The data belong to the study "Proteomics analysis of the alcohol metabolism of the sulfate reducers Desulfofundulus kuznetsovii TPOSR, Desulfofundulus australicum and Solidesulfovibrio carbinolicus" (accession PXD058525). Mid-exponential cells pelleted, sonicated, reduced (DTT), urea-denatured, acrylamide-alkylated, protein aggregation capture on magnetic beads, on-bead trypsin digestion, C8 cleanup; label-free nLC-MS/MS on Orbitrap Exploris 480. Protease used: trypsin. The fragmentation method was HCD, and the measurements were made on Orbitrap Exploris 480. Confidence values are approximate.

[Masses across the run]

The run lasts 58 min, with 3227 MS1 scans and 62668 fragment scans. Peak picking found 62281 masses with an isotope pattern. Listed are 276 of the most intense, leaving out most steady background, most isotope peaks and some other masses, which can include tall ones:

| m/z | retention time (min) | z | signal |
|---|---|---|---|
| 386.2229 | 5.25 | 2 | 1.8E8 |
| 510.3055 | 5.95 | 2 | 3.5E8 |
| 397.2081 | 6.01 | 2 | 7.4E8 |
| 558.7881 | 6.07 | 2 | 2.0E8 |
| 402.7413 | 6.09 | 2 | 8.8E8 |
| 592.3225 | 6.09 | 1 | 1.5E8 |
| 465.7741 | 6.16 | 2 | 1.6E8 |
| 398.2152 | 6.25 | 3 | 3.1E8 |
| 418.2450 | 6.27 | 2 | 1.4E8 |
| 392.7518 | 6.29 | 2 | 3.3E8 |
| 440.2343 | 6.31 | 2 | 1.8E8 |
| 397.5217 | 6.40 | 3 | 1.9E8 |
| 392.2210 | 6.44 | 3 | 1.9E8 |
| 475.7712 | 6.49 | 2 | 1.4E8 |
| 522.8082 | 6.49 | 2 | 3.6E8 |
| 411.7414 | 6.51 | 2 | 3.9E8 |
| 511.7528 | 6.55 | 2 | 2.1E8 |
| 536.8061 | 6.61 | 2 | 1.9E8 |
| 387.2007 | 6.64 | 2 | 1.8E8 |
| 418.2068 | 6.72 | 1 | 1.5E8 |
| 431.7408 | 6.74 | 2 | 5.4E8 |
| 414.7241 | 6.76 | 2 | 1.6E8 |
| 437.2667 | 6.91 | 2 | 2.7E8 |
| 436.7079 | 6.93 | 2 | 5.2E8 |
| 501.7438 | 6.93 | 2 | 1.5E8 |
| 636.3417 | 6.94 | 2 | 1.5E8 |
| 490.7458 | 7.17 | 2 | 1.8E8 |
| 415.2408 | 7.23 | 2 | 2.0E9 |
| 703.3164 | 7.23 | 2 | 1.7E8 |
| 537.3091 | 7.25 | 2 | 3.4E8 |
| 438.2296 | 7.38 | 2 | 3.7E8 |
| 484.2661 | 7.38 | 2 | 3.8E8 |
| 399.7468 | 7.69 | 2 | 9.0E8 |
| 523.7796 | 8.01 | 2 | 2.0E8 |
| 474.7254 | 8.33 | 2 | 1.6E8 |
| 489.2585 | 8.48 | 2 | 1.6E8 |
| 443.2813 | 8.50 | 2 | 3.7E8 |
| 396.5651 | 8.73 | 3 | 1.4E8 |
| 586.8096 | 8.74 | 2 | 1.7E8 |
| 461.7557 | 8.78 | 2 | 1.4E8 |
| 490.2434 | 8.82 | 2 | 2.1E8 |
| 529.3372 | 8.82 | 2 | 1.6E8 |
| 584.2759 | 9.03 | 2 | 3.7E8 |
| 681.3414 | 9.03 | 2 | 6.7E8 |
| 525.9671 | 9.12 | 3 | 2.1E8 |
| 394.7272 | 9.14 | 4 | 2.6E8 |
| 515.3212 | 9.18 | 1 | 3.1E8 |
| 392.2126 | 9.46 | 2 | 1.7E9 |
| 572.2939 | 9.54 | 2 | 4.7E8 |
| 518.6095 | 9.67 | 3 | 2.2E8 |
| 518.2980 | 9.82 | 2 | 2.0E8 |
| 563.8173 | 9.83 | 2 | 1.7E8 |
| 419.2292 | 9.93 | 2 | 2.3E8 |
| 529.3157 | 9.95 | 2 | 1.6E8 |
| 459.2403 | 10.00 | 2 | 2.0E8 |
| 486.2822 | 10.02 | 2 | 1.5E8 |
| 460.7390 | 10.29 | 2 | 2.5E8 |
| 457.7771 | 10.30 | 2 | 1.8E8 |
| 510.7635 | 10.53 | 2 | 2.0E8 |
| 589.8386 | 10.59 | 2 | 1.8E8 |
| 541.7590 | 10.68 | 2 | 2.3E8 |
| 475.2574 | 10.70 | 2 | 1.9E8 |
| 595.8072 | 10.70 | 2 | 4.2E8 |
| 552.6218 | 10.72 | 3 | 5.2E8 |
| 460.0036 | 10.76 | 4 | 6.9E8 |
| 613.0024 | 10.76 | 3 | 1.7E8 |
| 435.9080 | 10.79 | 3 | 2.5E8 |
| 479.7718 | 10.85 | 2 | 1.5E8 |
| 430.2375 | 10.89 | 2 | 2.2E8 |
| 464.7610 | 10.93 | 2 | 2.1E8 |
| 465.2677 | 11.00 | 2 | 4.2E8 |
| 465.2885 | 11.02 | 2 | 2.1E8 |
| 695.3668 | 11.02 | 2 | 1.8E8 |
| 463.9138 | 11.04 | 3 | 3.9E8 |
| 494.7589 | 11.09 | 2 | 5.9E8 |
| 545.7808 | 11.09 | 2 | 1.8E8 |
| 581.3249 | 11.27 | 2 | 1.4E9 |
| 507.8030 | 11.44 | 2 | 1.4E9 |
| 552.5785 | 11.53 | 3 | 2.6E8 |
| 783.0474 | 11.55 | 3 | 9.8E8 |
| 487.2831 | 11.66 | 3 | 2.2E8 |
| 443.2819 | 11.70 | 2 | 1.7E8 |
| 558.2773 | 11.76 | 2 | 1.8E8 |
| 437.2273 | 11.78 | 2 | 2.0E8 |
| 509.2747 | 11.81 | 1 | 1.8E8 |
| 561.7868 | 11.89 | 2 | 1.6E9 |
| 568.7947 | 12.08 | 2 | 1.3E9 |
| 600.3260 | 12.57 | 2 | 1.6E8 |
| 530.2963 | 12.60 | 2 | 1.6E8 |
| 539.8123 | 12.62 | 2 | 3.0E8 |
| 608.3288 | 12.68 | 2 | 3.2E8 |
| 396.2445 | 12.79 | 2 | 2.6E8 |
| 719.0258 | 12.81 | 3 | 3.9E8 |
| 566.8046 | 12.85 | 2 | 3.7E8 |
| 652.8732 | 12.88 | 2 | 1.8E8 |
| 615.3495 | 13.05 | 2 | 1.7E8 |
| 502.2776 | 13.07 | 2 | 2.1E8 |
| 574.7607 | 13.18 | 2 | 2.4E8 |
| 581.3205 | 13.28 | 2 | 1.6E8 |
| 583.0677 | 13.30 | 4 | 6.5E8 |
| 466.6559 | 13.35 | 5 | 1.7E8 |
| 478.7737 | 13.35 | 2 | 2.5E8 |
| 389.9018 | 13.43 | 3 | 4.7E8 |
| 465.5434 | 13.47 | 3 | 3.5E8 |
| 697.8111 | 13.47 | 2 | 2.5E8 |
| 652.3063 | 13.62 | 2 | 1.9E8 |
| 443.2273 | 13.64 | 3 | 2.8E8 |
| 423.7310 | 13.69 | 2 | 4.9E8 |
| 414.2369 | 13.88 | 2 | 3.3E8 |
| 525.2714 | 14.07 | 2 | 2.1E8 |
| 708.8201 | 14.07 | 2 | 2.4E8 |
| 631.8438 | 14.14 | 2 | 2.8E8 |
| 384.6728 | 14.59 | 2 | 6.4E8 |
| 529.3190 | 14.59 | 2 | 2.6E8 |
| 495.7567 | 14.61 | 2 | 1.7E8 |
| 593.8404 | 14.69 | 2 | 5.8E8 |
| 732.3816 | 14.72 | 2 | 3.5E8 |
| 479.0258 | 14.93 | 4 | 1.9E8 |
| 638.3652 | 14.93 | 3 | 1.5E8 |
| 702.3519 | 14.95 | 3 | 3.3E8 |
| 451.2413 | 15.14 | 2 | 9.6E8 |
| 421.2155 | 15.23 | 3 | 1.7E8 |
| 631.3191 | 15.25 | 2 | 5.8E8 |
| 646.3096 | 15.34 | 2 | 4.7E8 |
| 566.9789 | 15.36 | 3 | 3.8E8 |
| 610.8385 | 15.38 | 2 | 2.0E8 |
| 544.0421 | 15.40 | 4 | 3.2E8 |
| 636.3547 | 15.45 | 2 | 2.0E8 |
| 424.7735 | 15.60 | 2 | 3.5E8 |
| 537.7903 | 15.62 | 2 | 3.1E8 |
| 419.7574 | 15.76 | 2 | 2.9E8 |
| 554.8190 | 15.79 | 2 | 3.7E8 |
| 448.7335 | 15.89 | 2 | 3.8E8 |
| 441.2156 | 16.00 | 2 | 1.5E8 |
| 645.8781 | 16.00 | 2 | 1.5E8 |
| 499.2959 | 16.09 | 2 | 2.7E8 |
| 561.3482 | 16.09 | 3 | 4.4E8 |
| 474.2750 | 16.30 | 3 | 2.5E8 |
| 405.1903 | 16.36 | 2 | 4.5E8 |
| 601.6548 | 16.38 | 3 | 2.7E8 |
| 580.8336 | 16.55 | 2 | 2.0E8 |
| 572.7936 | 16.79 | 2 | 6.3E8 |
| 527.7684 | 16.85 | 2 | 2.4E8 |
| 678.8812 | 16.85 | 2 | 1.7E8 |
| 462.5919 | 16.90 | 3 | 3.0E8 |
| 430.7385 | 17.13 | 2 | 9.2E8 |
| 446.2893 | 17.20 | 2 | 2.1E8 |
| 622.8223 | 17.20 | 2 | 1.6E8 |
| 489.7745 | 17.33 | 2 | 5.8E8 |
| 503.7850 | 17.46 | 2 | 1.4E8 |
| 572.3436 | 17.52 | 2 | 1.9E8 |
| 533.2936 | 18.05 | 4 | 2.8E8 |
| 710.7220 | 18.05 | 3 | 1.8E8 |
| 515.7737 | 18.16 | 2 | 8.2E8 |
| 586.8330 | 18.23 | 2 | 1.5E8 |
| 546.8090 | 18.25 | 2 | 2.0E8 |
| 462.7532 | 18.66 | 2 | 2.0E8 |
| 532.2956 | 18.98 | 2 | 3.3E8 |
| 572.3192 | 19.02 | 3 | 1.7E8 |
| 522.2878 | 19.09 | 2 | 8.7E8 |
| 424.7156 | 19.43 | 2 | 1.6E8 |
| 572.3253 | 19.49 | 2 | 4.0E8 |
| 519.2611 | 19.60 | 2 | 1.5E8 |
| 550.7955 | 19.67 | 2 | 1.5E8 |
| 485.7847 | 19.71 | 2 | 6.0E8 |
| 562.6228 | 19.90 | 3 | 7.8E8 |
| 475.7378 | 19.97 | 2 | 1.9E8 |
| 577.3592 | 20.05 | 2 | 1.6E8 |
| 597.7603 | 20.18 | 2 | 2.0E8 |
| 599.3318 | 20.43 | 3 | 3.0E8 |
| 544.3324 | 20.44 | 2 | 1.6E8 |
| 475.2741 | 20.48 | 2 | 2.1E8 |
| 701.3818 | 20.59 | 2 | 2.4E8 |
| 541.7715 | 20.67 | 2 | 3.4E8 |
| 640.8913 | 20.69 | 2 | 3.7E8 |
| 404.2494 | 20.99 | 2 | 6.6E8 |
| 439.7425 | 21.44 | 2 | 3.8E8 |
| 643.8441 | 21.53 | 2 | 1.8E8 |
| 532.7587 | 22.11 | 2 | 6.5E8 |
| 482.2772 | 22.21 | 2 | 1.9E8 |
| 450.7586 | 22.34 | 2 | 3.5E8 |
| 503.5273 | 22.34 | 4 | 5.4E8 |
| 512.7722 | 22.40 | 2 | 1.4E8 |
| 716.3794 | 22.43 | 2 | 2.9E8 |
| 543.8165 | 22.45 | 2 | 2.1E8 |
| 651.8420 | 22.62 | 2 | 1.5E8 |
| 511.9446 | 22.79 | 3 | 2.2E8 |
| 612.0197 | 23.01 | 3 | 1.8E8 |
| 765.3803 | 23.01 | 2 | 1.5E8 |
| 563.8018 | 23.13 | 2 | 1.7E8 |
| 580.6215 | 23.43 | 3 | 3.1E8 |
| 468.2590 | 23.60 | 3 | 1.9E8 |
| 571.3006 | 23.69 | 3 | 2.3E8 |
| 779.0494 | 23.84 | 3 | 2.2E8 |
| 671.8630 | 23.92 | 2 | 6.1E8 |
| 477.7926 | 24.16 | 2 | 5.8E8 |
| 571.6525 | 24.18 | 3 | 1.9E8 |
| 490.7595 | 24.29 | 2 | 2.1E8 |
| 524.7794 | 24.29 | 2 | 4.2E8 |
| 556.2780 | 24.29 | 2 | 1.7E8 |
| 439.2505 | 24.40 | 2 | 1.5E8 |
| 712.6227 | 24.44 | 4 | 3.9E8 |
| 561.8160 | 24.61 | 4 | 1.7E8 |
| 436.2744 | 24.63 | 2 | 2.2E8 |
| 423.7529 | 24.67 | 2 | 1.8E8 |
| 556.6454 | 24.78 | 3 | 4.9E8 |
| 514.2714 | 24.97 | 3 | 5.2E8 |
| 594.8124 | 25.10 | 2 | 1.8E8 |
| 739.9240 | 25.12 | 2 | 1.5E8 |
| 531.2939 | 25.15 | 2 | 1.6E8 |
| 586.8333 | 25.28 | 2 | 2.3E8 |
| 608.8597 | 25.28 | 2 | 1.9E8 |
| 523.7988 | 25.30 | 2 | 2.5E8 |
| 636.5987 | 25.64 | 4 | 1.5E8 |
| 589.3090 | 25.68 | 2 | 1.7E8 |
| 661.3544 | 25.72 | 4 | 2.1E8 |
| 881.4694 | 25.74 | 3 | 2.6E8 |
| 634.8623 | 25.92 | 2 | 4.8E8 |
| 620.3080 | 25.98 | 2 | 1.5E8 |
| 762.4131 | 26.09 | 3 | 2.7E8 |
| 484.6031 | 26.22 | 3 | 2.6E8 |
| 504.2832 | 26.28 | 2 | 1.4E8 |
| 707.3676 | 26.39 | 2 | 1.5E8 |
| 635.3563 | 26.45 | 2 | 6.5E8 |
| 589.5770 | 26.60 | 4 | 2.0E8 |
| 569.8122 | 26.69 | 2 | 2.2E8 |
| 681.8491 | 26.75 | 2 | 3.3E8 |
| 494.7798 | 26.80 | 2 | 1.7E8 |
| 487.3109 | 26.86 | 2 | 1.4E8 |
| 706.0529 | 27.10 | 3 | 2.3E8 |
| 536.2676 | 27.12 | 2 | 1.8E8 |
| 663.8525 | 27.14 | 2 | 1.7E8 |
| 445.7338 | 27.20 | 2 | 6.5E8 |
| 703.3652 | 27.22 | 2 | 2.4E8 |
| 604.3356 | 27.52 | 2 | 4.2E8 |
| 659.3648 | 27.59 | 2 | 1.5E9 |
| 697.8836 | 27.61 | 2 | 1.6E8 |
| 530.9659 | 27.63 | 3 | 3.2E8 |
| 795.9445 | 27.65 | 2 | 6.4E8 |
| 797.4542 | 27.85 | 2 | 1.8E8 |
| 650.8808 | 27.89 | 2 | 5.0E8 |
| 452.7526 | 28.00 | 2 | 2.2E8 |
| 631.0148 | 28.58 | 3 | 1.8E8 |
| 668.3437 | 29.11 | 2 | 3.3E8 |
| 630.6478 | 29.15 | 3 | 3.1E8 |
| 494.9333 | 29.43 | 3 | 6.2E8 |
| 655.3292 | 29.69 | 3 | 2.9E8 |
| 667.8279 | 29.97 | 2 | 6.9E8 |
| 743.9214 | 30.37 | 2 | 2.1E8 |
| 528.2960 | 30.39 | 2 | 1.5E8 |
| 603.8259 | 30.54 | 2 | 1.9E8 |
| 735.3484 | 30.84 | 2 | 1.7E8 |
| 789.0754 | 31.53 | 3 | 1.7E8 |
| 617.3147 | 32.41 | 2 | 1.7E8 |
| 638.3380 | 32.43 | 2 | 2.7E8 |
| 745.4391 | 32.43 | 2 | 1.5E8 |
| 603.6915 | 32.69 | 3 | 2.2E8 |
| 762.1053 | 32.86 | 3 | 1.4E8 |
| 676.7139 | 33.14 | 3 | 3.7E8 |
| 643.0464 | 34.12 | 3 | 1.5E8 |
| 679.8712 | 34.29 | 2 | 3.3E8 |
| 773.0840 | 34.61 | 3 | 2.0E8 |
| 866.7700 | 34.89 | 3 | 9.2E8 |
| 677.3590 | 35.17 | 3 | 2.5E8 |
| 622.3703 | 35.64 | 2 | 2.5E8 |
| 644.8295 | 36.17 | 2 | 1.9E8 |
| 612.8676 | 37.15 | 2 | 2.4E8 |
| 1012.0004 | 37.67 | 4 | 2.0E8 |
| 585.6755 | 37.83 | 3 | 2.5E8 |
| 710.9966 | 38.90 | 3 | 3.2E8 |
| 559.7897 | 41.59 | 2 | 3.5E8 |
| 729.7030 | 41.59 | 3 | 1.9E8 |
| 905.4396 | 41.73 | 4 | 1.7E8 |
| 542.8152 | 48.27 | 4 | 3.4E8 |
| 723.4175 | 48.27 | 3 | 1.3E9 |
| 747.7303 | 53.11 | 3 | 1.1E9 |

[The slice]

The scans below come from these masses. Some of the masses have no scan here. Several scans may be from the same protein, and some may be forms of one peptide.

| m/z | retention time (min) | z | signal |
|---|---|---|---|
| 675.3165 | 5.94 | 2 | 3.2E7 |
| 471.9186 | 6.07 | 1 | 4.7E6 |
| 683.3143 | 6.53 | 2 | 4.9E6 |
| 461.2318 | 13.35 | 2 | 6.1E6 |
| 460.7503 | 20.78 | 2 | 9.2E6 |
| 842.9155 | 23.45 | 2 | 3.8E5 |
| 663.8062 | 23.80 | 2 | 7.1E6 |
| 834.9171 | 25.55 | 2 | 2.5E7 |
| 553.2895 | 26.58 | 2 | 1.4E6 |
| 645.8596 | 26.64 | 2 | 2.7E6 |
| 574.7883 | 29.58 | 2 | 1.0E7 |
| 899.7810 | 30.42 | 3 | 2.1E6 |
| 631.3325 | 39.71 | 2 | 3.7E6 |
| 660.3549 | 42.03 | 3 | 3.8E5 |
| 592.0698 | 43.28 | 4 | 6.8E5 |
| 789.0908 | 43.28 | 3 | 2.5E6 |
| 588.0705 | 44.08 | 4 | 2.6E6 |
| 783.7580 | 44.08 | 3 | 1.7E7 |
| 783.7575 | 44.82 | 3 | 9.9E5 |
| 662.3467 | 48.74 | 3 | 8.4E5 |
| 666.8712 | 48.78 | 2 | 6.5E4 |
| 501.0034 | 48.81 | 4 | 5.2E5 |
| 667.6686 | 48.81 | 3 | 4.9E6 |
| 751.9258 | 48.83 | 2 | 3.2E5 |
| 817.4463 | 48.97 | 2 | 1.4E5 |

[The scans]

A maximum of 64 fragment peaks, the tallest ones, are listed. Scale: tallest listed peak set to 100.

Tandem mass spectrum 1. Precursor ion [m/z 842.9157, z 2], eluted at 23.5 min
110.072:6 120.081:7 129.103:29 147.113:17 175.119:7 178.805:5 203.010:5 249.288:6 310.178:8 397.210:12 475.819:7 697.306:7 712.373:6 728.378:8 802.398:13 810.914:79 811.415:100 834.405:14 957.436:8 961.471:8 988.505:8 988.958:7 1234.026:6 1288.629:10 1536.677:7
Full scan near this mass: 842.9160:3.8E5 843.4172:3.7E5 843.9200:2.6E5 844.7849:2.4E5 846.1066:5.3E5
Best match: SGRWQIM[Oxidation]INGESYK 90%
Identified fragments:
- 129.103: y_1-18
- 147.113: y_1
- 310.178: y_2
- 397.210: y_3
- 728.378: b_6
- 810.914: p-64^2+
- 811.415: p-64^2+ 13C
- 834.405: p-17^2+
- 957.436: y_8
- 988.505: b_8
- 1288.629: b_11

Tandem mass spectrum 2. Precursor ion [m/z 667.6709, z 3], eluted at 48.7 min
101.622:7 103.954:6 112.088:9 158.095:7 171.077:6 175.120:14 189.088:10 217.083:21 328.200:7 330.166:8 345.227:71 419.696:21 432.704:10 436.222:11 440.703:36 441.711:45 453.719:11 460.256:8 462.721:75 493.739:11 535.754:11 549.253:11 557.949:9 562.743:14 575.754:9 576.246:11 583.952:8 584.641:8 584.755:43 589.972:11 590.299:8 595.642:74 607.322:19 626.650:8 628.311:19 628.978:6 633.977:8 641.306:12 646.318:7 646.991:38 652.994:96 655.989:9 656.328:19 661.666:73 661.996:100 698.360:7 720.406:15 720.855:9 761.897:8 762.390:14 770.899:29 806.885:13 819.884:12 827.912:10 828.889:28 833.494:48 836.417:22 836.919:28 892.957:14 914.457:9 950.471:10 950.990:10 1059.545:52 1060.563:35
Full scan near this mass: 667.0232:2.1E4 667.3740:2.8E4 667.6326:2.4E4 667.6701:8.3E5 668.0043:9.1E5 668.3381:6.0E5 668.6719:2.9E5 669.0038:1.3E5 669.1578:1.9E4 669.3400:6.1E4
Best match: TDLMGLVREDLIFDLGR with a potassium ion in place of a proton (+37.956 Da); the site is not settled 90%
Identified fragments:
- 112.088: immonium R-17
- 158.095: y_1-17
- 175.120: y_1
- 189.088: a_2
- 217.083: b_2
- 328.200: y_3-17
- 330.166: b_3
- 345.227: y_3
- 460.256: y_4
- 493.739: y_8^2+
- 549.253: y_9-18^2+
- 557.949: y_14^3+
- 575.754: b_10-18^2+
- 576.246: b_10-17^2+
- 584.755: b_10^2+
- 590.299: y_5-17
- 595.642: y_15^3+
- 607.322: y_5
- 641.306: b_11^2+
- 661.666: p-18^3+
- 661.996: p-17^3+
- 720.406: y_6
- 761.897: y_13-18^2+
- 762.390: y_13-17^2+
- 770.899: y_13^2+
- 819.884: b_14-18^2+
- 827.912: y_14-17^2+
- 828.889: b_14^2+
- 833.494: y_7
- 836.417: y_14^2+
- 836.919: y_14^2+ 13C
- 892.957: y_15^2+
- 950.471: y_16^2+

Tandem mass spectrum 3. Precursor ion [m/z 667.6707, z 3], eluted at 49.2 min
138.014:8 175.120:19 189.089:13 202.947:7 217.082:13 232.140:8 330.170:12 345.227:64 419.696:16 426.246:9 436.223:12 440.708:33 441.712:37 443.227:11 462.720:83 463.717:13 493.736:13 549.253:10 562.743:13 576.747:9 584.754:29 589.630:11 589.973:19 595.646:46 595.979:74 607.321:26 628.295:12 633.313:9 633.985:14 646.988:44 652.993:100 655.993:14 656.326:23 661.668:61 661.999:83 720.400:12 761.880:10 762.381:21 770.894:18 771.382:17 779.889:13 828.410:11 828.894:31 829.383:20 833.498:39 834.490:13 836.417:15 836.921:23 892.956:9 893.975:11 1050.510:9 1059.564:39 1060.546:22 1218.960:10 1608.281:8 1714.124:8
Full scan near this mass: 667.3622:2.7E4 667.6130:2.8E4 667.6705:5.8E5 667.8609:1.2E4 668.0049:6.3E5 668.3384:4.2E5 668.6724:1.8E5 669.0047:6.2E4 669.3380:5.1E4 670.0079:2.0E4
Same precursor as scan 2. Shared peaks include scan 2's y_5, y_6, y_7, y_8^2+, y_13^2+, y_14^2+, y_15^2+ and y_15^3+.
Best match: TDLMGLVREDLIFDLGR + a potassium ion in place of a proton (+37.956 Da) (site open) 90%
Identified fragments:
- 175.120: y_1
- 189.089: a_2
- 217.082: b_2
- 232.140: y_2
- 330.170: b_3
- 345.227: y_3
- 443.227: y_4-17
- 493.736: y_8^2+
- 549.253: y_9-18^2+
- 584.754: b_10^2+
- 595.646: y_15^3+
- 595.979: y_15^3+ 13C
- 607.321: y_5
- 633.985: y_16^3+
- 661.668: p-18^3+
- 661.999: p-17^3+
- 720.400: y_6
- 761.880: y_13-18^2+
- 762.381: b_13-18^2+
- 770.894: y_13^2+
- 771.382: b_13^2+
- 828.894: b_14^2+
- 833.498: y_7
- 836.417: y_14^2+
- 836.921: y_14^2+ 13C
- 892.956: y_15^2+

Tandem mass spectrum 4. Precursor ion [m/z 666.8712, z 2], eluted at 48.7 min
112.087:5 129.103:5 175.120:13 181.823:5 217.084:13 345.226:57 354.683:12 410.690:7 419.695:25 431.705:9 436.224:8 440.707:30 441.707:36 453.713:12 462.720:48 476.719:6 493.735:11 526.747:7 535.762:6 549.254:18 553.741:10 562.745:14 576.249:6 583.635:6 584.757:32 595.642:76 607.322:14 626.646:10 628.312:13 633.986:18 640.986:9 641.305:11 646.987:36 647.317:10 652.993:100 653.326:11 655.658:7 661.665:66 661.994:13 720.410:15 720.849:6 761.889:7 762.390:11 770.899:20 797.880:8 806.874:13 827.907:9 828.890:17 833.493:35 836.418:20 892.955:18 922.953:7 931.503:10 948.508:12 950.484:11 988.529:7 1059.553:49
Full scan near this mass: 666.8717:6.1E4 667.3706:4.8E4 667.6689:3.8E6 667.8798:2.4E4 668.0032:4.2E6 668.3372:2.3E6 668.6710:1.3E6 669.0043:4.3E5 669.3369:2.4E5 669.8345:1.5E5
Compared with scan 3, this peptide measures about 668.26 Da lighter. Recurring here: scan 3's y_1, y_3, y_5, y_6 and y_7.
Best match: VREDLIFDLGR 99%
Identified fragments:
- 112.087: immonium R-17
- 175.120: y_1
- 345.226: y_3
- 607.322: y_5
- 720.410: y_6
- 833.493: y_7
- 931.503: y_8-17
- 948.508: y_8
- 988.529: b_8
- 1059.553: y_9-18

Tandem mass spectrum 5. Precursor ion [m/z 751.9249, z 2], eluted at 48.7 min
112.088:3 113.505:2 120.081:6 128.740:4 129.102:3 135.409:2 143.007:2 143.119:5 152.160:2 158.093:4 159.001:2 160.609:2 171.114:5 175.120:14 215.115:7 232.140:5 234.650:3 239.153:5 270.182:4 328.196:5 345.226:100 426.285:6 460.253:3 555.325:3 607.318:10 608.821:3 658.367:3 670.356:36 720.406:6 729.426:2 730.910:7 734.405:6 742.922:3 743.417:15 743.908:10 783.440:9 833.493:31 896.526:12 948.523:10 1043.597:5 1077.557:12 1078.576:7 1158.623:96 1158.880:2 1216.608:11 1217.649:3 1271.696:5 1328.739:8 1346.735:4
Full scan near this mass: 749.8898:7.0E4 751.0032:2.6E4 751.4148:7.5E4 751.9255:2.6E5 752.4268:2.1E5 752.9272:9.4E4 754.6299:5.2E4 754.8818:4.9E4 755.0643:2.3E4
Relative to scan 4, the neutral mass is about 170.11 Da heavier. Shared peaks include scan 4's y_1, y_3, y_5, y_6, y_7 and y_8. Shifted by that mass: that scan's b_8 to 1158.623 (b_10 here).
Best match: GLVREDLIFDLGR 99%
Identified fragments:
- 112.088: immonium R-17
- 120.081: immonium F
- 143.119: a_2
- 158.093: y_1-17
- 171.114: b_2
- 175.120: y_1
- 215.115: y_2-17
- 232.140: y_2
- 270.182: b_3
- 328.196: y_3-17
- 345.226: y_3
- 426.285: b_4
- 460.253: y_4
- 555.325: b_5
- 607.318: y_5
- 608.821: y_10-17^2+
- 670.356: b_6
- 720.406: y_6
- 742.922: p-18^2+
- 743.417: p-17^2+
- 783.440: b_7
- 833.493: y_7
- 896.526: b_8
- 948.523: y_8
- 1043.597: b_9
- 1077.557: y_9
- 1158.623: b_10
- 1271.696: b_11
- 1328.739: b_12

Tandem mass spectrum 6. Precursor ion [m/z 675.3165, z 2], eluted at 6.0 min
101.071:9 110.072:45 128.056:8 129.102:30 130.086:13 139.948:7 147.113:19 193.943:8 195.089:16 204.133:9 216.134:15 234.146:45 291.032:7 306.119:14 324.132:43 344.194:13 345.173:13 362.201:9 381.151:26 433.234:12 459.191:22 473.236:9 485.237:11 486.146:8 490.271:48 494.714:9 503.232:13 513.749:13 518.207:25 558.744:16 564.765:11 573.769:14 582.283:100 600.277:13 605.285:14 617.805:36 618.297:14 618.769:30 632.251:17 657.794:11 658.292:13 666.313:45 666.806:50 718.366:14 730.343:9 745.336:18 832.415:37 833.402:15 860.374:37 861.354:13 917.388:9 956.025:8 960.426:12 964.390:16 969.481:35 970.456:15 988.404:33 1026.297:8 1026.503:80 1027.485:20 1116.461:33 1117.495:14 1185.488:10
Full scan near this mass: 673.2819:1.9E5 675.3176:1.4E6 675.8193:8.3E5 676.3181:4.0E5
Best match: DAHGHNLDGAQSK 99%
Identified fragments:
- 101.071: immonium Q
- 110.072: immonium H
- 129.102: y_1-18
- 130.086: y_1-17
- 147.113: y_1
- 195.089: int(HG)
- 216.134: y_2-18
- 234.146: y_2
- 306.119: b_3-18
- 324.132: b_3
- 344.194: y_3-18
- 345.173: y_3-17
- 362.201: y_3
- 381.151: b_4
- 433.234: y_4
- 459.191: b_9^2+
- 473.236: y_5-17
- 485.237: y_9^2+
- 490.271: y_5
- 494.714: b_10^2+
- 513.749: y_10^2+
- 518.207: b_5
- 558.744: b_11^2+
- 573.769: y_11-17^2+
- 582.283: y_11^2+
- 605.285: y_6
- 617.805: y_12^2+
- 632.251: b_6
- 666.313: p-18^2+
- 666.806: p-17^2+
- 718.366: y_7
- 745.336: b_7
- 832.415: y_8
- 860.374: b_8
- 917.388: b_9
- 960.426: a_10
- 969.481: y_9
- 988.404: b_10
- 1026.503: y_10
- 1116.461: b_11
- 1185.488: b_12-18

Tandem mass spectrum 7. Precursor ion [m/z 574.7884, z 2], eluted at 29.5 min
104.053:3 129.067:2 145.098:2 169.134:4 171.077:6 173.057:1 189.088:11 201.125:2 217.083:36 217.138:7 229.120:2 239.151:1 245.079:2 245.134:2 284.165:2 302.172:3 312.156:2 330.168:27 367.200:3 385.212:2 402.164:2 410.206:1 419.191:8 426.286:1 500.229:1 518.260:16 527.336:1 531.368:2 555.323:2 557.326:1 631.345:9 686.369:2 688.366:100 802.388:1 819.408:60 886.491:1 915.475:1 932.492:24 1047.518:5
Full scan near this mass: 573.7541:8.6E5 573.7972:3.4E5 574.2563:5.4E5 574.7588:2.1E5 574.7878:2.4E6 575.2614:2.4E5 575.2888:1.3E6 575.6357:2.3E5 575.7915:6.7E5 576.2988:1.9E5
Relative to scan 3, this peptide measures about 852.43 Da lighter. Shared peaks include scan 3's b_2 and b_3. Moved by the same mass, divided by the ion's charge: that scan's y_14^2+ to 410.206 (y_7^2+ here).
Best match: TDLMGLVRED 99%
Identified fragments:
- 104.053: immonium M
- 189.088: a_2
- 201.125: int(DL-28)
- 217.083: b_2
- 217.138: int(LM-28)
- 229.120: int(DL)
- 245.079: y_2-18
- 245.134: int(LM)
- 302.172: a_3
- 312.156: b_3-18
- 330.168: b_3
- 402.164: y_3-17
- 410.206: y_7^2+
- 419.191: y_3
- 426.286: int(GLVR)
- 518.260: y_4
- 631.345: y_5
- 688.366: y_6
- 802.388: y_7-17
- 819.408: y_7
- 886.491: b_8
- 932.492: y_8
- 1047.518: y_9

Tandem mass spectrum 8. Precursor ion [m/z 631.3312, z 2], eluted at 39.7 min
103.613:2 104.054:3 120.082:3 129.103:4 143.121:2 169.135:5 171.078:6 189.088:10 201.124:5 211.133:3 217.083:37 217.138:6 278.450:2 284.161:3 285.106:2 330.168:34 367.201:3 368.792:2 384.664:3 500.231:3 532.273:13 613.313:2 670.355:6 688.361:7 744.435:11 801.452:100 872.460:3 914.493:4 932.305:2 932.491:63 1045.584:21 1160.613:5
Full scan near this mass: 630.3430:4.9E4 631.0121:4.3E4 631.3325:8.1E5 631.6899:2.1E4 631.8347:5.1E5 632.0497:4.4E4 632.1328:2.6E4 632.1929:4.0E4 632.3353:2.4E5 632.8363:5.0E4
Against scan 7, the neutral mass is about 113.09 Da heavier. Recurring here: scan 7's b_2 and b_3. Shifted by that mass: scan 7's y_3 to 532.273 (y_4 here), y_5 to 744.435 (y_6 here), y_6 to 801.452 (y_7 here), y_7 to 932.491 (y_8 here), y_8 to 1045.584 (y_9 here).
Best match: TDLMGLVREDL 99%
Identified fragments:
- 104.054: immonium M
- 189.088: a_2
- 217.083: b_2
- 330.168: b_3
- 532.273: y_4
- 613.313: b_6-18
- 744.435: y_6
- 801.452: y_7
- 914.493: y_8-18
- 932.491: y_8
- 1045.584: y_9
- 1160.613: y_10

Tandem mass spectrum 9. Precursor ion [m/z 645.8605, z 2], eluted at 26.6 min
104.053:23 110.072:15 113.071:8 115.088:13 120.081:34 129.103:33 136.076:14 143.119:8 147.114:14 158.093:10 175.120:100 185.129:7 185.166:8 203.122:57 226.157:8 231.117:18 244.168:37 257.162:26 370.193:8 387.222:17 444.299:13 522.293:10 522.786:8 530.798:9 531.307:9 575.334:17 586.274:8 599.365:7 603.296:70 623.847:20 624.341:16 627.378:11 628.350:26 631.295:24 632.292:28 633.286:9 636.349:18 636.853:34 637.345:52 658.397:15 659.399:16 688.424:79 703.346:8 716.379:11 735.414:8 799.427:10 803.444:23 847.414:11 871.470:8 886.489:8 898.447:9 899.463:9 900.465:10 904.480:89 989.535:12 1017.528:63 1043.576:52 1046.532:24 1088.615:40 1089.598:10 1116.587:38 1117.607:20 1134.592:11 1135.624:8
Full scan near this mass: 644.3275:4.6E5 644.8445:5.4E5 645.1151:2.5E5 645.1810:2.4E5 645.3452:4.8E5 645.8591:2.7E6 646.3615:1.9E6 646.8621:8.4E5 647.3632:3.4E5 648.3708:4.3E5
Best match: MVRTDLMGLVR 99%
Identified fragments:
- 104.053: immonium M
- 158.093: y_1-17
- 175.120: y_1
- 203.122: a_2
- 231.117: b_2
- 257.162: y_2-17
- 370.193: b_3-17
- 387.222: b_3
- 444.299: y_4
- 522.293: y_9-17^2+
- 530.798: y_9^2+
- 575.334: y_5
- 586.274: b_5-17
- 603.296: b_5
- 636.853: p-18^2+
- 637.345: p-17^2+
- 688.424: y_6
- 716.379: b_6
- 803.444: y_7
- 847.414: b_7
- 886.489: y_8-18
- 904.480: y_8
- 989.535: a_9
- 1017.528: b_9
- 1043.576: y_9-17
- 1116.587: b_10

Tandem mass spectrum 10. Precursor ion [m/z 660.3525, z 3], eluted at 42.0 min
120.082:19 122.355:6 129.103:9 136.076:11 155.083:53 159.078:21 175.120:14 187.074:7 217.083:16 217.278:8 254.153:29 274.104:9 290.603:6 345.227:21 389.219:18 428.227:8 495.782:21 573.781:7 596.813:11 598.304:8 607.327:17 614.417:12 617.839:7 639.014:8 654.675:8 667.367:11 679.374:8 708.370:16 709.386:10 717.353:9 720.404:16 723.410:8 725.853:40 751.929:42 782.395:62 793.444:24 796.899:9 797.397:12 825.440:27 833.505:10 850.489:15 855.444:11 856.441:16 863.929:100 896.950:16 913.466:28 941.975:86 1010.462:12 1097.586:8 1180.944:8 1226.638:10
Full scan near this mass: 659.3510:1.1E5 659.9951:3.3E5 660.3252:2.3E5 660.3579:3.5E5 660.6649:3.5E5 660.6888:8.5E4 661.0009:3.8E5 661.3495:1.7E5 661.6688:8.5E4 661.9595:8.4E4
Compared with scan 3, this peptide measures about 21.95 Da lighter. Recurring here: scan 3's b_2, y_1, y_3, y_5, y_6 and y_7. Moved by the same mass, divided by the ion's charge: scan 3's b_10^2+ to 573.781, y_14^2+ to 825.440.
Best match: TDLM[Oxidation]GLVREDLIFDLGR 99%
Identified fragments:
- 120.082: immonium F
- 175.120: y_1
- 217.083: b_2
- 345.227: y_3
- 573.781: b_10^2+
- 607.327: y_5
- 639.014: p-64^3+
- 654.675: p-17^3+
- 720.404: y_6
- 723.410: y_12^2+
- 751.929: y_13^2+
- 793.444: y_14-64^2+
- 825.440: y_14^2+
- 833.505: y_7

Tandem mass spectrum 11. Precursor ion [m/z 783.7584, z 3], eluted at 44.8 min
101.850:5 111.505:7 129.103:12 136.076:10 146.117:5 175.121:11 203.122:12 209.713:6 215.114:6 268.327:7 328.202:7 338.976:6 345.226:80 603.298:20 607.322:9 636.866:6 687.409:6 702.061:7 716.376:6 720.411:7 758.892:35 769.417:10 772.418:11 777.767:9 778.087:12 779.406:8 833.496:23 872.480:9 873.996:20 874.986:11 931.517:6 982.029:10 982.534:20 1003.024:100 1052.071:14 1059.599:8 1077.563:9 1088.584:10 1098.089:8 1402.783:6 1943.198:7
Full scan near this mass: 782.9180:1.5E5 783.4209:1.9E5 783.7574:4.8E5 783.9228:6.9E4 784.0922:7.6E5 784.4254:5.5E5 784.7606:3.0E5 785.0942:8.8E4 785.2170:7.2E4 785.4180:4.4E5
Compared with scan 5, this peptide measures about 846.42 Da heavier. The peaks in common include that scan's y_1, y_3, y_5, y_6, y_7 and y_9.
Best match: MVRTDLMGLVREDLIFDLGR 90%
Identified fragments:
- 175.121: y_1
- 203.122: a_2
- 215.114: y_2-17
- 328.202: y_3-17
- 345.226: y_3
- 603.298: b_5
- 607.322: y_5
- 716.376: b_6
- 720.411: y_6
- 758.892: b_13^2+
- 778.087: p-17^3+
- 833.496: y_7
- 873.996: y_15^2+
- 982.029: y_17^2+
- 982.534: y_17^2+ 13C
- 1003.024: b_17^2+
- 1077.563: y_9

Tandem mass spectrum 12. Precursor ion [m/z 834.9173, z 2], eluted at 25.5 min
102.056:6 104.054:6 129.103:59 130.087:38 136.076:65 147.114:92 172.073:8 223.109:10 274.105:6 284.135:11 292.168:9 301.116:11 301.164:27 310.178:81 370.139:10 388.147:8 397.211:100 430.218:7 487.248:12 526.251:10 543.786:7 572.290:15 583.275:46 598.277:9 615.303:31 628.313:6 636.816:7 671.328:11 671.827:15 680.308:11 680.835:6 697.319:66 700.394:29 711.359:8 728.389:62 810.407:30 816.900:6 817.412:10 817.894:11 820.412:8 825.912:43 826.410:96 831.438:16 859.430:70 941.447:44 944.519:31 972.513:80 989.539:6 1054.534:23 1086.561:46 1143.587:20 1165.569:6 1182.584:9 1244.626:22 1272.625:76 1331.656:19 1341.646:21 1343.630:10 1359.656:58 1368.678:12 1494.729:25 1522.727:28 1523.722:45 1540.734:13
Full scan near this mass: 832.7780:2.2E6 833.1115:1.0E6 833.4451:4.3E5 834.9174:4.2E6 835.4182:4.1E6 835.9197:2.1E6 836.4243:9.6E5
Compared with scan 1, the neutral mass is about 16.00 Da lighter. Recurring here: that scan's b_6, y_1, y_2 and y_3. Shifted by that mass: that scan's b_8 to 972.513, b_11 to 1272.625, y_8 to 941.447.
Best match: SGRWQIMINGESYK 99%
Identified fragments:
- 102.056: immonium E
- 104.054: immonium M
- 129.103: y_1-18
- 130.087: y_1-17
- 136.076: immonium Y
- 147.114: y_1
- 172.073: int(NG)
- 274.105: int(GES)
- 284.135: b_3-17
- 292.168: y_2-18
- 301.116: int(NGE)
- 301.164: b_3
- 310.178: y_2
- 388.147: int(NGES)
- 397.211: y_3
- 430.218: b_7^2+
- 487.248: b_4
- 526.251: y_4
- 543.786: b_9^2+
- 572.290: b_10^2+
- 583.275: y_5
- 598.277: b_5-17
- 615.303: b_5
- 636.816: b_11^2+
- 671.328: b_12-18^2+
- 671.827: b_12-18^2+ 13C
- 697.319: y_6
- 700.394: a_6
- 711.359: b_6-17
- 728.389: b_6
- 810.407: y_7
- 825.912: p-18^2+
- 826.410: p-17^2+
- 831.438: a_7
- 859.430: b_7
- 941.447: y_8
- 944.519: a_8
- 972.513: b_8
- 1054.534: y_9
- 1086.561: b_9
- 1143.587: b_10
- 1165.569: y_10-17
- 1182.584: y_10
- 1244.626: a_11
- 1272.625: b_11
- 1331.656: a_12
- 1341.646: b_12-18
- 1359.656: b_12
- 1368.678: y_11
- 1494.729: a_13
- 1522.727: b_13
- 1523.722: b_13 13C

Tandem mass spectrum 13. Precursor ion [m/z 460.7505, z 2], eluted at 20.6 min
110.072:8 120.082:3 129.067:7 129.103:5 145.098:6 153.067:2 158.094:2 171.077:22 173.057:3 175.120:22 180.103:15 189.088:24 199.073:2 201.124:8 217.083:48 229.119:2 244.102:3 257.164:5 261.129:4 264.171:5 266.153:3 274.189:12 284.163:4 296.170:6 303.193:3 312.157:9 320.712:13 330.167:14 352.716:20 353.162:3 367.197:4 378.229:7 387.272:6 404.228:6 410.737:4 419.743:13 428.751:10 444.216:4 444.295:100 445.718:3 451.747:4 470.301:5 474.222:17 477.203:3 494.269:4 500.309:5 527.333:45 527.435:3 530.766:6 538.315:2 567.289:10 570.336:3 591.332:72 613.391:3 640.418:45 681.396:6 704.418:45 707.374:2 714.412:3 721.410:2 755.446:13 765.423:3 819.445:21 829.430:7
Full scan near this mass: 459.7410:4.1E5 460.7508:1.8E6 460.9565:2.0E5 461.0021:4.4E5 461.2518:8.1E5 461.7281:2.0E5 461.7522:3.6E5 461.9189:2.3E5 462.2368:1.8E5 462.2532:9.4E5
Against scan 10, this peptide measures about 1058.55 Da lighter. Recurring here: scan 10's b_2 and y_1. Shifted by that mass, divided by the ion's charge: that scan's y_14^2+ to 296.170 (y_5^2+ here).
Best match: TDLM[Oxidation]GLVR 99%
Identified fragments:
- 158.094: y_1-17
- 175.120: y_1
- 189.088: a_2
- 199.073: b_2-18
- 201.124: int(DL-28)
- 217.083: b_2
- 229.119: int(DL)
- 257.164: y_2-17
- 261.129: int(LM[Oxidation])
- 264.171: y_5-64^2+
- 274.189: y_2
- 296.170: y_5^2+
- 312.157: b_3-18
- 320.712: y_6-64^2+
- 330.167: b_3
- 352.716: y_6^2+
- 387.272: y_3
- 428.751: p-64^2+
- 444.295: y_4
- 451.747: p-18^2+
- 477.203: b_4
- 527.333: y_5-64
- 591.332: y_5
- 640.418: y_6-64
- 704.418: y_6
- 755.446: y_7-64
- 819.445: y_7

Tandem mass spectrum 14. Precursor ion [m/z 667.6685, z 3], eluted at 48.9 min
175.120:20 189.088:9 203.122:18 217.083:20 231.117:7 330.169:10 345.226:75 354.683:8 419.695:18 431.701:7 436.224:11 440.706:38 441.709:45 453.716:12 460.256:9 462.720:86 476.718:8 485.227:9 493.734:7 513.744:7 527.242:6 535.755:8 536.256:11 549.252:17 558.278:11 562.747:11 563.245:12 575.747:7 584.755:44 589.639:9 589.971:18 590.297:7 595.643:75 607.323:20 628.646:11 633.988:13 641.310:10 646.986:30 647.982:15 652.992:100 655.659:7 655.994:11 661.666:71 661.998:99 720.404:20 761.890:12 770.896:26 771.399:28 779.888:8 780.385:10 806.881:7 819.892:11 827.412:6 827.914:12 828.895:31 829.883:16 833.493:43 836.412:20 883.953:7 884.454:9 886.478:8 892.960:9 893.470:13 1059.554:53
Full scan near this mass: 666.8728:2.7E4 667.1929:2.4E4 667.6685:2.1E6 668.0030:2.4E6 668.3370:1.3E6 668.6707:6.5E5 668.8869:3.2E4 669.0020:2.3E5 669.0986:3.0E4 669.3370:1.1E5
The same precursor as scan 3 and at about the same time. A modification may sit on another residue here, which would move the fragments between the two sites. Shared peaks include scan 3's y_5, y_6, y_7, y_13^2+, y_14^2+, y_15^2+, y_15^3+ and y_16^3+.
Best match: TDLMGLVREDLIFDLGR, carrying a calcium ion in place of two protons (+37.947 Da) at an undetermined site 90%
Identified fragments:
- 175.120: y_1
- 189.088: a_2
- 217.083: b_2
- 330.169: b_3
- 345.226: y_3
- 460.256: y_4
- 527.242: b_9^2+
- 536.256: int(LVRE[Cation:Ca])
- 549.252: y_9-18^2+
- 575.747: b_10-18^2+
- 584.755: b_10^2+
- 590.297: y_5-17
- 595.643: y_15^3+
- 607.323: y_5
- 633.988: y_16^3+
- 661.666: p-18^3+
- 661.998: p-17^3+
- 720.404: y_6
- 761.890: y_13-18^2+
- 770.896: y_13^2+
- 771.399: y_13^2+ 13C
- 819.892: b_14-18^2+
- 827.412: y_14-18^2+
- 827.914: y_14-18^2+ 13C
- 828.895: b_14^2+
- 833.493: y_7
- 836.412: y_14^2+
- 883.953: y_15-18^2+
- 884.454: y_15-17^2+
- 886.478: b_8
- 892.960: y_15^2+

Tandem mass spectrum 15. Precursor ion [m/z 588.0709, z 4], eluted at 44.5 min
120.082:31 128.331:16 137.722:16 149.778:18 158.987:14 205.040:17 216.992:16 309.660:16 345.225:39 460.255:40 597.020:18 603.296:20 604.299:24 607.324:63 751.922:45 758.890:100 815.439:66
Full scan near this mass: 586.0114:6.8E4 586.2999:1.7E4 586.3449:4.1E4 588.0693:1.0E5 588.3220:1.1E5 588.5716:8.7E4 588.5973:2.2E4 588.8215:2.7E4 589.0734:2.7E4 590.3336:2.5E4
Same neutral mass as scan 11, at another charge and at about the same time. Recurring here: that scan's b_5, b_13^2+, y_3 and y_5.
Best match: MVRTDLMGLVREDLIFDLGR 90%
Identified fragments:
- 120.082: immonium F
- 345.225: y_3
- 460.255: y_4
- 603.296: b_5
- 607.324: y_5
- 751.922: y_13^2+
- 758.890: b_13^2+
- 815.439: b_14^2+

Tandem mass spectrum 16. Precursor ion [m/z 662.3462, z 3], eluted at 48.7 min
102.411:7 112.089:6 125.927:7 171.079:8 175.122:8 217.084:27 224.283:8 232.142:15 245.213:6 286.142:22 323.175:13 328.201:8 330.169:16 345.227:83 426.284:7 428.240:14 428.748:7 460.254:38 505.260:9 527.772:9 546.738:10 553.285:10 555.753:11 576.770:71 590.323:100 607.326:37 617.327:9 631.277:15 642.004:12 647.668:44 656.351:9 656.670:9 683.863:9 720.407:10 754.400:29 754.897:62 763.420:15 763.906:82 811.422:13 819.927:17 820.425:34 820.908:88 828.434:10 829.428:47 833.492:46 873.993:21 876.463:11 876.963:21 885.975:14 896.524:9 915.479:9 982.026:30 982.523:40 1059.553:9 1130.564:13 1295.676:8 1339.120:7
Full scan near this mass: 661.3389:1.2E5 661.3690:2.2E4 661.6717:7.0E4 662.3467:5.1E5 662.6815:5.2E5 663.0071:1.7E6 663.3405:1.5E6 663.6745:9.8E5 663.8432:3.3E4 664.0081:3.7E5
Against scan 10, the neutral mass is about 5.98 Da heavier. Recurring here: scan 10's b_2, y_1, y_3, y_5, y_6 and y_7. Shifted by that mass, divided by the ion's charge: that scan's b_10^2+ to 576.770, y_14^2+ to 828.434.
Best match: TDLMGLVREDLIFDLGR plus a sodium ion in place of a proton (+21.982 Da), site not determined 90%
Identified fragments:
- 112.089: immonium R-17
- 175.122: y_1
- 217.084: b_2
- 232.142: y_2
- 286.142: int(DLG)
- 328.201: y_3-17
- 330.169: b_3
- 345.227: y_3
- 426.284: int(GLVR)
- 460.254: y_4
- 576.770: b_10^2+
- 590.323: y_15^3+
- 607.326: y_5
- 656.351: p-18^3+
- 656.670: p-17^3+
- 720.407: y_6
- 754.400: y_13-17^2+
- 819.927: y_14-17^2+
- 820.908: b_14^2+
- 828.434: y_14^2+
- 833.492: y_7
- 876.463: y_15-17^2+
- 876.963: y_15-17^2+ 13C

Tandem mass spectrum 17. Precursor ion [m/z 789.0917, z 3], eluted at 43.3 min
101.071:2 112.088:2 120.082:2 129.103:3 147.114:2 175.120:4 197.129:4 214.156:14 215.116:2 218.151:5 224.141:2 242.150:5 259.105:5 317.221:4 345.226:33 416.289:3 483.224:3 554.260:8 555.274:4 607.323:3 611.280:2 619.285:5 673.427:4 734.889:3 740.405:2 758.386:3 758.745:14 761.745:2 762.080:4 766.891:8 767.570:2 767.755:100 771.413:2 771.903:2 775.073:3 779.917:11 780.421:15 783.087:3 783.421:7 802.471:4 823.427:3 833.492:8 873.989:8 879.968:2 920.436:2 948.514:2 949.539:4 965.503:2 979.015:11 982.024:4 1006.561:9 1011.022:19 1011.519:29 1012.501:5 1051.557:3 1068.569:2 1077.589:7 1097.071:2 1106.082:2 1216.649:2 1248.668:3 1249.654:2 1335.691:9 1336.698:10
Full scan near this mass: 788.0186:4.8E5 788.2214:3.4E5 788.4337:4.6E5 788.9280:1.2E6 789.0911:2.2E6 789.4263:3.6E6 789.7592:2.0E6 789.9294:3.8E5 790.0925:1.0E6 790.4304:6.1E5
Relative to scan 15, the neutral mass is about 16.00 Da heavier. Shared peaks include scan 15's y_3 and y_5. Shifted by that mass, divided by the ion's charge: that scan's b_5 to 619.285, b_13^2+ to 766.891, b_14^2+ to 823.427.
Best match: M[Oxidation]VRTDLMGLVREDLIFDLGR 90%
Identified fragments:
- 112.088: immonium R-17
- 120.082: immonium F
- 175.120: y_1
- 215.116: y_2-17
- 345.226: y_3
- 607.323: y_5
- 619.285: b_5
- 766.891: b_13^2+
- 767.755: p-64^3+
- 783.087: p-18^3+
- 783.421: p-18^3+ 13C
- 823.427: b_14^2+
- 833.492: y_7
- 873.989: y_15^2+
- 879.968: b_15^2+
- 920.436: b_8
- 948.514: y_8
- 982.024: y_17^2+
- 1011.022: b_17^2+
- 1011.519: b_17^2+ 13C
- 1051.557: y_18-17^2+
- 1216.649: y_10-17
Looks chimeric with: QISGNAGFEGSIVVAK (2+, m/z 788.93): y_1 147.114, y_2 218.151, b_2 242.150, y_3 317.221, y_4 416.289, y_7 673.427, y_8 802.471, y_9 949.539, y_10 1006.561, y_13 1248.668, y_14 1335.691

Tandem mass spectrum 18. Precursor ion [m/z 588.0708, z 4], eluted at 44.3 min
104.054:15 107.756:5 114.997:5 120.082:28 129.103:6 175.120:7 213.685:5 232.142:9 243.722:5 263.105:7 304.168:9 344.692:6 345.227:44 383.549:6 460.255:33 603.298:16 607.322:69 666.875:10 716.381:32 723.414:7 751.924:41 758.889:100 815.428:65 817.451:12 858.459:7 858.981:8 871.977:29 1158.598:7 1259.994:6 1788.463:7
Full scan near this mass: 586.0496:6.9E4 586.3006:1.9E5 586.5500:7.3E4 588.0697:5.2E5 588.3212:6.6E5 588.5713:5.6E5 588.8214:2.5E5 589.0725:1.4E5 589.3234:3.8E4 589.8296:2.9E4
Same precursor as scan 15 and at about the same time. The peaks in common include that scan's b_5, b_13^2+, b_14^2+, y_3, y_4, y_5 and y_13^2+.
Best match: MVRTDLMGLVREDLIFDLGR 99%
Identified fragments:
- 104.054: immonium M
- 120.082: immonium F
- 175.120: y_1
- 232.142: y_2
- 263.105: int(FD)
- 304.168: y_5^2+
- 345.227: y_3
- 460.255: y_4
- 603.298: b_5
- 607.322: y_5
- 666.875: y_11^2+
- 716.381: b_6
- 723.414: y_12^2+
- 751.924: y_13^2+
- 758.889: b_13^2+
- 815.428: b_14^2+
- 817.451: y_14^2+
- 871.977: b_15^2+

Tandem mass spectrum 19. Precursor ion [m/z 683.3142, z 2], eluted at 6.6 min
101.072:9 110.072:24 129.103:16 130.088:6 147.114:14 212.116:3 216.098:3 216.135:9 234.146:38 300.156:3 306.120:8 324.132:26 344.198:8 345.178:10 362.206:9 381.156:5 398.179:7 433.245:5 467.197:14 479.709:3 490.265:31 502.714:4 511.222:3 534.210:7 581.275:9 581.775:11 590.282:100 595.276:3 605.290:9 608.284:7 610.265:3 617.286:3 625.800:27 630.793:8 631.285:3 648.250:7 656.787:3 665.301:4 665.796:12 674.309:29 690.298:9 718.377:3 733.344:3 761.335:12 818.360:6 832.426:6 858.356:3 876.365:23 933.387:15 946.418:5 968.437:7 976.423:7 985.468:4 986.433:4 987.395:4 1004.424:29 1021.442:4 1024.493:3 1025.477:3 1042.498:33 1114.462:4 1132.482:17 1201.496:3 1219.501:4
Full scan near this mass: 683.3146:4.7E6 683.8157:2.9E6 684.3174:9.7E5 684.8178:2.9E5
Relative to scan 6, this peptide measures about 16.00 Da heavier. Shared peaks include that scan's y_1, y_2, y_3, y_4, y_5, y_6, y_7 and y_8. Moved by the same mass: that scan's b_5 to 534.210, b_6 to 648.250, b_7 to 761.335, b_8 to 876.365, b_9 to 933.387.
Best match: DAHGH[Oxidation]NLDGAQSK 90%
Identified fragments:
- 101.072: immonium Q
- 110.072: immonium H
- 129.103: y_1-18
- 130.088: y_1-17
- 147.114: y_1
- 216.098: int(QS)
- 216.135: y_2-18
- 234.146: y_2
- 306.120: b_3-18
- 324.132: b_3
- 344.198: y_3-18
- 345.178: y_3-17
- 362.206: y_3
- 381.156: b_4
- 433.245: y_4
- 467.197: b_9^2+
- 490.265: y_5
- 502.714: b_10^2+
- 534.210: b_5
- 581.275: y_11-18^2+
- 581.775: y_11-18^2+ 13C
- 590.282: y_11^2+
- 605.290: y_6
- 610.265: b_12^2+
- 617.286: y_12-17^2+
- 625.800: y_12^2+
- 648.250: b_6
- 674.309: p-18^2+
- 718.377: y_7
- 733.344: a_7
- 761.335: b_7
- 832.426: y_8
- 858.356: b_8-18
- 876.365: b_8
- 933.387: b_9
- 976.423: a_10
- 985.468: y_9
- 987.395: b_10-17
- 1004.424: b_10
- 1024.493: y_10-18
- 1025.477: y_10-17
- 1042.498: y_10
- 1132.482: b_11
- 1201.496: b_12-18

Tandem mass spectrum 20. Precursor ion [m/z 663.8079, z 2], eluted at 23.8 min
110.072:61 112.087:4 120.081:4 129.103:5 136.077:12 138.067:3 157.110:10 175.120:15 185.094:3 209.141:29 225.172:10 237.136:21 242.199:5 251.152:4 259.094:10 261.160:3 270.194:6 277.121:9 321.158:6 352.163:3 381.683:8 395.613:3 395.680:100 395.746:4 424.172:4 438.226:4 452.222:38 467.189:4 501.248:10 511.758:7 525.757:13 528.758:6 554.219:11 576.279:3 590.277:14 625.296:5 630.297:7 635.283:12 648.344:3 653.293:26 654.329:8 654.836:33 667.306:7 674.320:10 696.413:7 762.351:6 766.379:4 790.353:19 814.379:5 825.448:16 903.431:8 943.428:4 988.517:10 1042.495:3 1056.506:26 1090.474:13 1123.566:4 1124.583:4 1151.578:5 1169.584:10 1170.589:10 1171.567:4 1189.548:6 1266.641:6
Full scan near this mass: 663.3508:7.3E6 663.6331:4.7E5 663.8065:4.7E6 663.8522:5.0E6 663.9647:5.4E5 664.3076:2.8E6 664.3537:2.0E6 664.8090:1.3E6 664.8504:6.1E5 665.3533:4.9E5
Best match: HVDDSVHLFEE 99%
Identified fragments:
- 110.072: immonium H
- 120.081: immonium F
- 209.141: a_2
- 237.136: b_2
- 251.152: int(HL)
- 259.094: y_2-18
- 261.160: int(LF)
- 277.121: int(FE)
- 352.163: b_3
- 395.680: b_7^2+
- 424.172: y_3
- 452.222: b_8^2+
- 467.189: b_4
- 525.757: b_9^2+
- 554.219: b_5
- 590.277: b_10^2+
- 625.296: a_6
- 635.283: b_6-18
- 653.293: b_6
- 674.320: y_5
- 790.353: b_7
- 903.431: b_8
- 1090.474: y_9
- 1189.548: y_10

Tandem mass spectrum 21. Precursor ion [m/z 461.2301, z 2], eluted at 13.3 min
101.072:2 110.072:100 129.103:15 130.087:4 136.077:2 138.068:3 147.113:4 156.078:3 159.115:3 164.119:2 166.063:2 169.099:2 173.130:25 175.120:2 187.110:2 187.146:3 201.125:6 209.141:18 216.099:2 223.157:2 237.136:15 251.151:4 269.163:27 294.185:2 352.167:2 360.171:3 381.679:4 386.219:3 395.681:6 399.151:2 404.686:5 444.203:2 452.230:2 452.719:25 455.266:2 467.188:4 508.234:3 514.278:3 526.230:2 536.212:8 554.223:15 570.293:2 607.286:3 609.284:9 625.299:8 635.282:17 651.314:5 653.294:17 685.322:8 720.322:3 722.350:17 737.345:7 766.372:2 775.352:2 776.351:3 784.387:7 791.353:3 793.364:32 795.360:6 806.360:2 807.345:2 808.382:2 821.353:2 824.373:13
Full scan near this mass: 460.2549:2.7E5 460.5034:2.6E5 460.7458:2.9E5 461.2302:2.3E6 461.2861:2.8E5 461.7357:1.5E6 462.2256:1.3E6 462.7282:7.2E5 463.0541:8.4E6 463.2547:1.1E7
Compared with scan 20, this peptide measures about 405.16 Da lighter. Shared peaks include scan 20's b_2, b_3, b_4, b_5, b_6 and b_7^2+. Shifted by that mass: that scan's y_5 to 269.163 (y_2 here), y_9 to 685.322 (y_6 here), y_10 to 784.387 (y_7 here).
Best match: HVDDSVHL 99%
Identified fragments:
- 110.072: immonium H
- 159.115: int(SV-28)
- 169.099: int(SV-18)
- 187.110: int(SV)
- 209.141: a_2
- 237.136: b_2
- 251.151: y_2-18
- 269.163: y_2
- 352.167: b_3
- 395.681: b_7^2+
- 452.230: p-18^2+
- 452.719: p-17^2+
- 455.266: y_4
- 467.188: b_4
- 526.230: a_5
- 536.212: b_5-18
- 554.223: b_5
- 570.293: y_5
- 625.299: a_6
- 635.282: b_6-18
- 653.294: b_6
- 685.322: y_6
- 766.372: y_7-18
- 784.387: y_7

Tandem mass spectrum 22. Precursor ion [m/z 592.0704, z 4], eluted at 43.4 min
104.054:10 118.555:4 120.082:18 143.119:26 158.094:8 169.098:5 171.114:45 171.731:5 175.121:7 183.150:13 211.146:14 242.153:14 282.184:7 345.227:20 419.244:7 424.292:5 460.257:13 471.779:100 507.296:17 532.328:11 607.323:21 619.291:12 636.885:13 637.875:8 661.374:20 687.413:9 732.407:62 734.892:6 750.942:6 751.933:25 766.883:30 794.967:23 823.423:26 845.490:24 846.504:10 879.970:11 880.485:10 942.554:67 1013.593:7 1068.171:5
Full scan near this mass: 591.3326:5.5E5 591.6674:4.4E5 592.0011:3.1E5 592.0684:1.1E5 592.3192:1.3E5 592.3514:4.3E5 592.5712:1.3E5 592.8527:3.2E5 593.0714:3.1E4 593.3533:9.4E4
The same neutral mass as scan 17, in a different charge state and at about the same time. Recurring here: scan 17's b_5, b_13^2+, b_14^2+, b_15^2+, y_1, y_3 and y_5.
Best match: M[Oxidation]VRTDLMGLVREDLIFDLGR 85%; else MVRTDLM[Oxidation]GLVREDLIFDLGR 5%
Identified fragments, taking the likeliest candidate:
- 104.054: immonium M
- 120.082: immonium F
- 158.094: y_1-17
- 175.121: y_1
- 345.227: y_3
- 460.257: y_4
- 607.323: y_5
- 619.291: b_5
- 751.933: y_13^2+
- 766.883: b_13^2+
- 823.423: b_14^2+
- 879.970: b_15^2+
Looks chimeric with: GLAPLAELLMR (2+, m/z 592.35): b_2 171.114, b_3 242.153, y_3 419.244, y_4 532.328, y_5 661.374, y_6 732.407, y_8 942.554, y_9 1013.593

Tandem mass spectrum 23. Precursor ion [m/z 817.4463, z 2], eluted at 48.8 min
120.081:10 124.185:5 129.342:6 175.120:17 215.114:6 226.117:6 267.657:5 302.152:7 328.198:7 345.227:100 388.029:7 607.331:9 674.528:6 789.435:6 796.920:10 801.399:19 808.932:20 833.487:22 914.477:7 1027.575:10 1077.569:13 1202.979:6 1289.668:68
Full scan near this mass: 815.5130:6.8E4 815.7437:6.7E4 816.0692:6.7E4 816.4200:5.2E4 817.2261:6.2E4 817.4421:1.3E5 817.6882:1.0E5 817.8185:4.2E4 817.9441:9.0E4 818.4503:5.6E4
Relative to scan 5, this peptide measures about 131.04 Da heavier. The peaks in common include that scan's y_1, y_3, y_5, y_7 and y_9. Moved by the same mass: that scan's b_2 to 302.152 (b_3 here), b_6 to 801.399 (b_7 here), b_7 to 914.477 (b_8 here), b_8 to 1027.575 (b_9 here), b_10 to 1289.668 (b_11 here).
Best match: MGLVREDLIFDLGR 99%
Identified fragments:
- 120.081: immonium F
- 175.120: y_1
- 215.114: y_2-17
- 302.152: b_3
- 328.198: y_3-17
- 345.227: y_3
- 607.331: y_5
- 801.399: b_7
- 808.932: p-17^2+
- 833.487: y_7
- 914.477: b_8
- 1027.575: b_9
- 1077.569: y_9
- 1289.668: b_11

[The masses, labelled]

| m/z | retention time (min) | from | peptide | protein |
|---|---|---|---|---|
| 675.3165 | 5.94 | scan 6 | DAHGHNLDGAQSK | aprA |
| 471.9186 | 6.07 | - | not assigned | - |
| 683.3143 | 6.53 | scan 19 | DAHGH[Oxidation]NLDGAQSK | aprA |
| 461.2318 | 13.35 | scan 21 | HVDDSVHL | aprA |
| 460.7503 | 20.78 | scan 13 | TDLM[Oxidation]GLVR | aprA |
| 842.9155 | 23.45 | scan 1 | SGRWQIM[Oxidation]INGESYK | aprA |
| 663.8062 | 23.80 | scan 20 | HVDDSVHLFEE | aprA |
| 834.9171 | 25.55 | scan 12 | SGRWQIMINGESYK | aprA |
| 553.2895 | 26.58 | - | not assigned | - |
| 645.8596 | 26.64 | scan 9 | MVRTDLMGLVR | aprA |
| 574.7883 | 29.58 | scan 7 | TDLMGLVRED | aprA |
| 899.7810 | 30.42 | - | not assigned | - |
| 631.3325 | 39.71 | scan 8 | TDLMGLVREDL | aprA |
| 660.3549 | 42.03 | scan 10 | TDLM[Oxidation]GLVREDLIFDLGR | aprA |
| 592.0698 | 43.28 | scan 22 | M[Oxidation]VRTDLMGLVREDLIFDLGR (site uncertain) | aprA |
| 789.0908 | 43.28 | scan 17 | M[Oxidation]VRTDLMGLVREDLIFDLGR | aprA |
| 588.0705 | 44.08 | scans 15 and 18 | MVRTDLMGLVREDLIFDLGR | aprA |
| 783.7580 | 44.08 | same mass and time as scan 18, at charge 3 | MVRTDLMGLVREDLIFDLGR | aprA |
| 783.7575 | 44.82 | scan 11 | MVRTDLMGLVREDLIFDLGR | aprA |
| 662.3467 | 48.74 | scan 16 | TDLMGLVREDLIFDLGR and a sodium ion in place of a proton (+21.982 Da), position not fixed by the fragments | aprA |
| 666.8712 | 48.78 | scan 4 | VREDLIFDLGR | aprA |
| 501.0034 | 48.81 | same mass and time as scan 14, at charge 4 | TDLMGLVREDLIFDLGR with a calcium ion in place of two protons (+37.947 Da); the site is not settled | aprA |
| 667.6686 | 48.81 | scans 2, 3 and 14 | TDLMGLVREDLIFDLGR plus a potassium ion in place of a proton (+37.956 Da), site not determined | aprA |
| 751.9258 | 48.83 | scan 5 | GLVREDLIFDLGR | aprA |
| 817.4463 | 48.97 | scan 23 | MGLVREDLIFDLGR | aprA |

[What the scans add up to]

- Scans 1, 2, 3, 4, 5, 6, 7, 8, 9, 10, 11, 12, 13, 14, 15, 16, 17, 18, 19, 20, 21, 22 and 23: 13 peptides of Adenylyl-sulfate reductase subunit alpha (aprA, A0A4P6HRV0, Solidesulfovibrio carbinolicus). These scans cover residues 92-122, 131-143 and 158-171 of its 666 residues.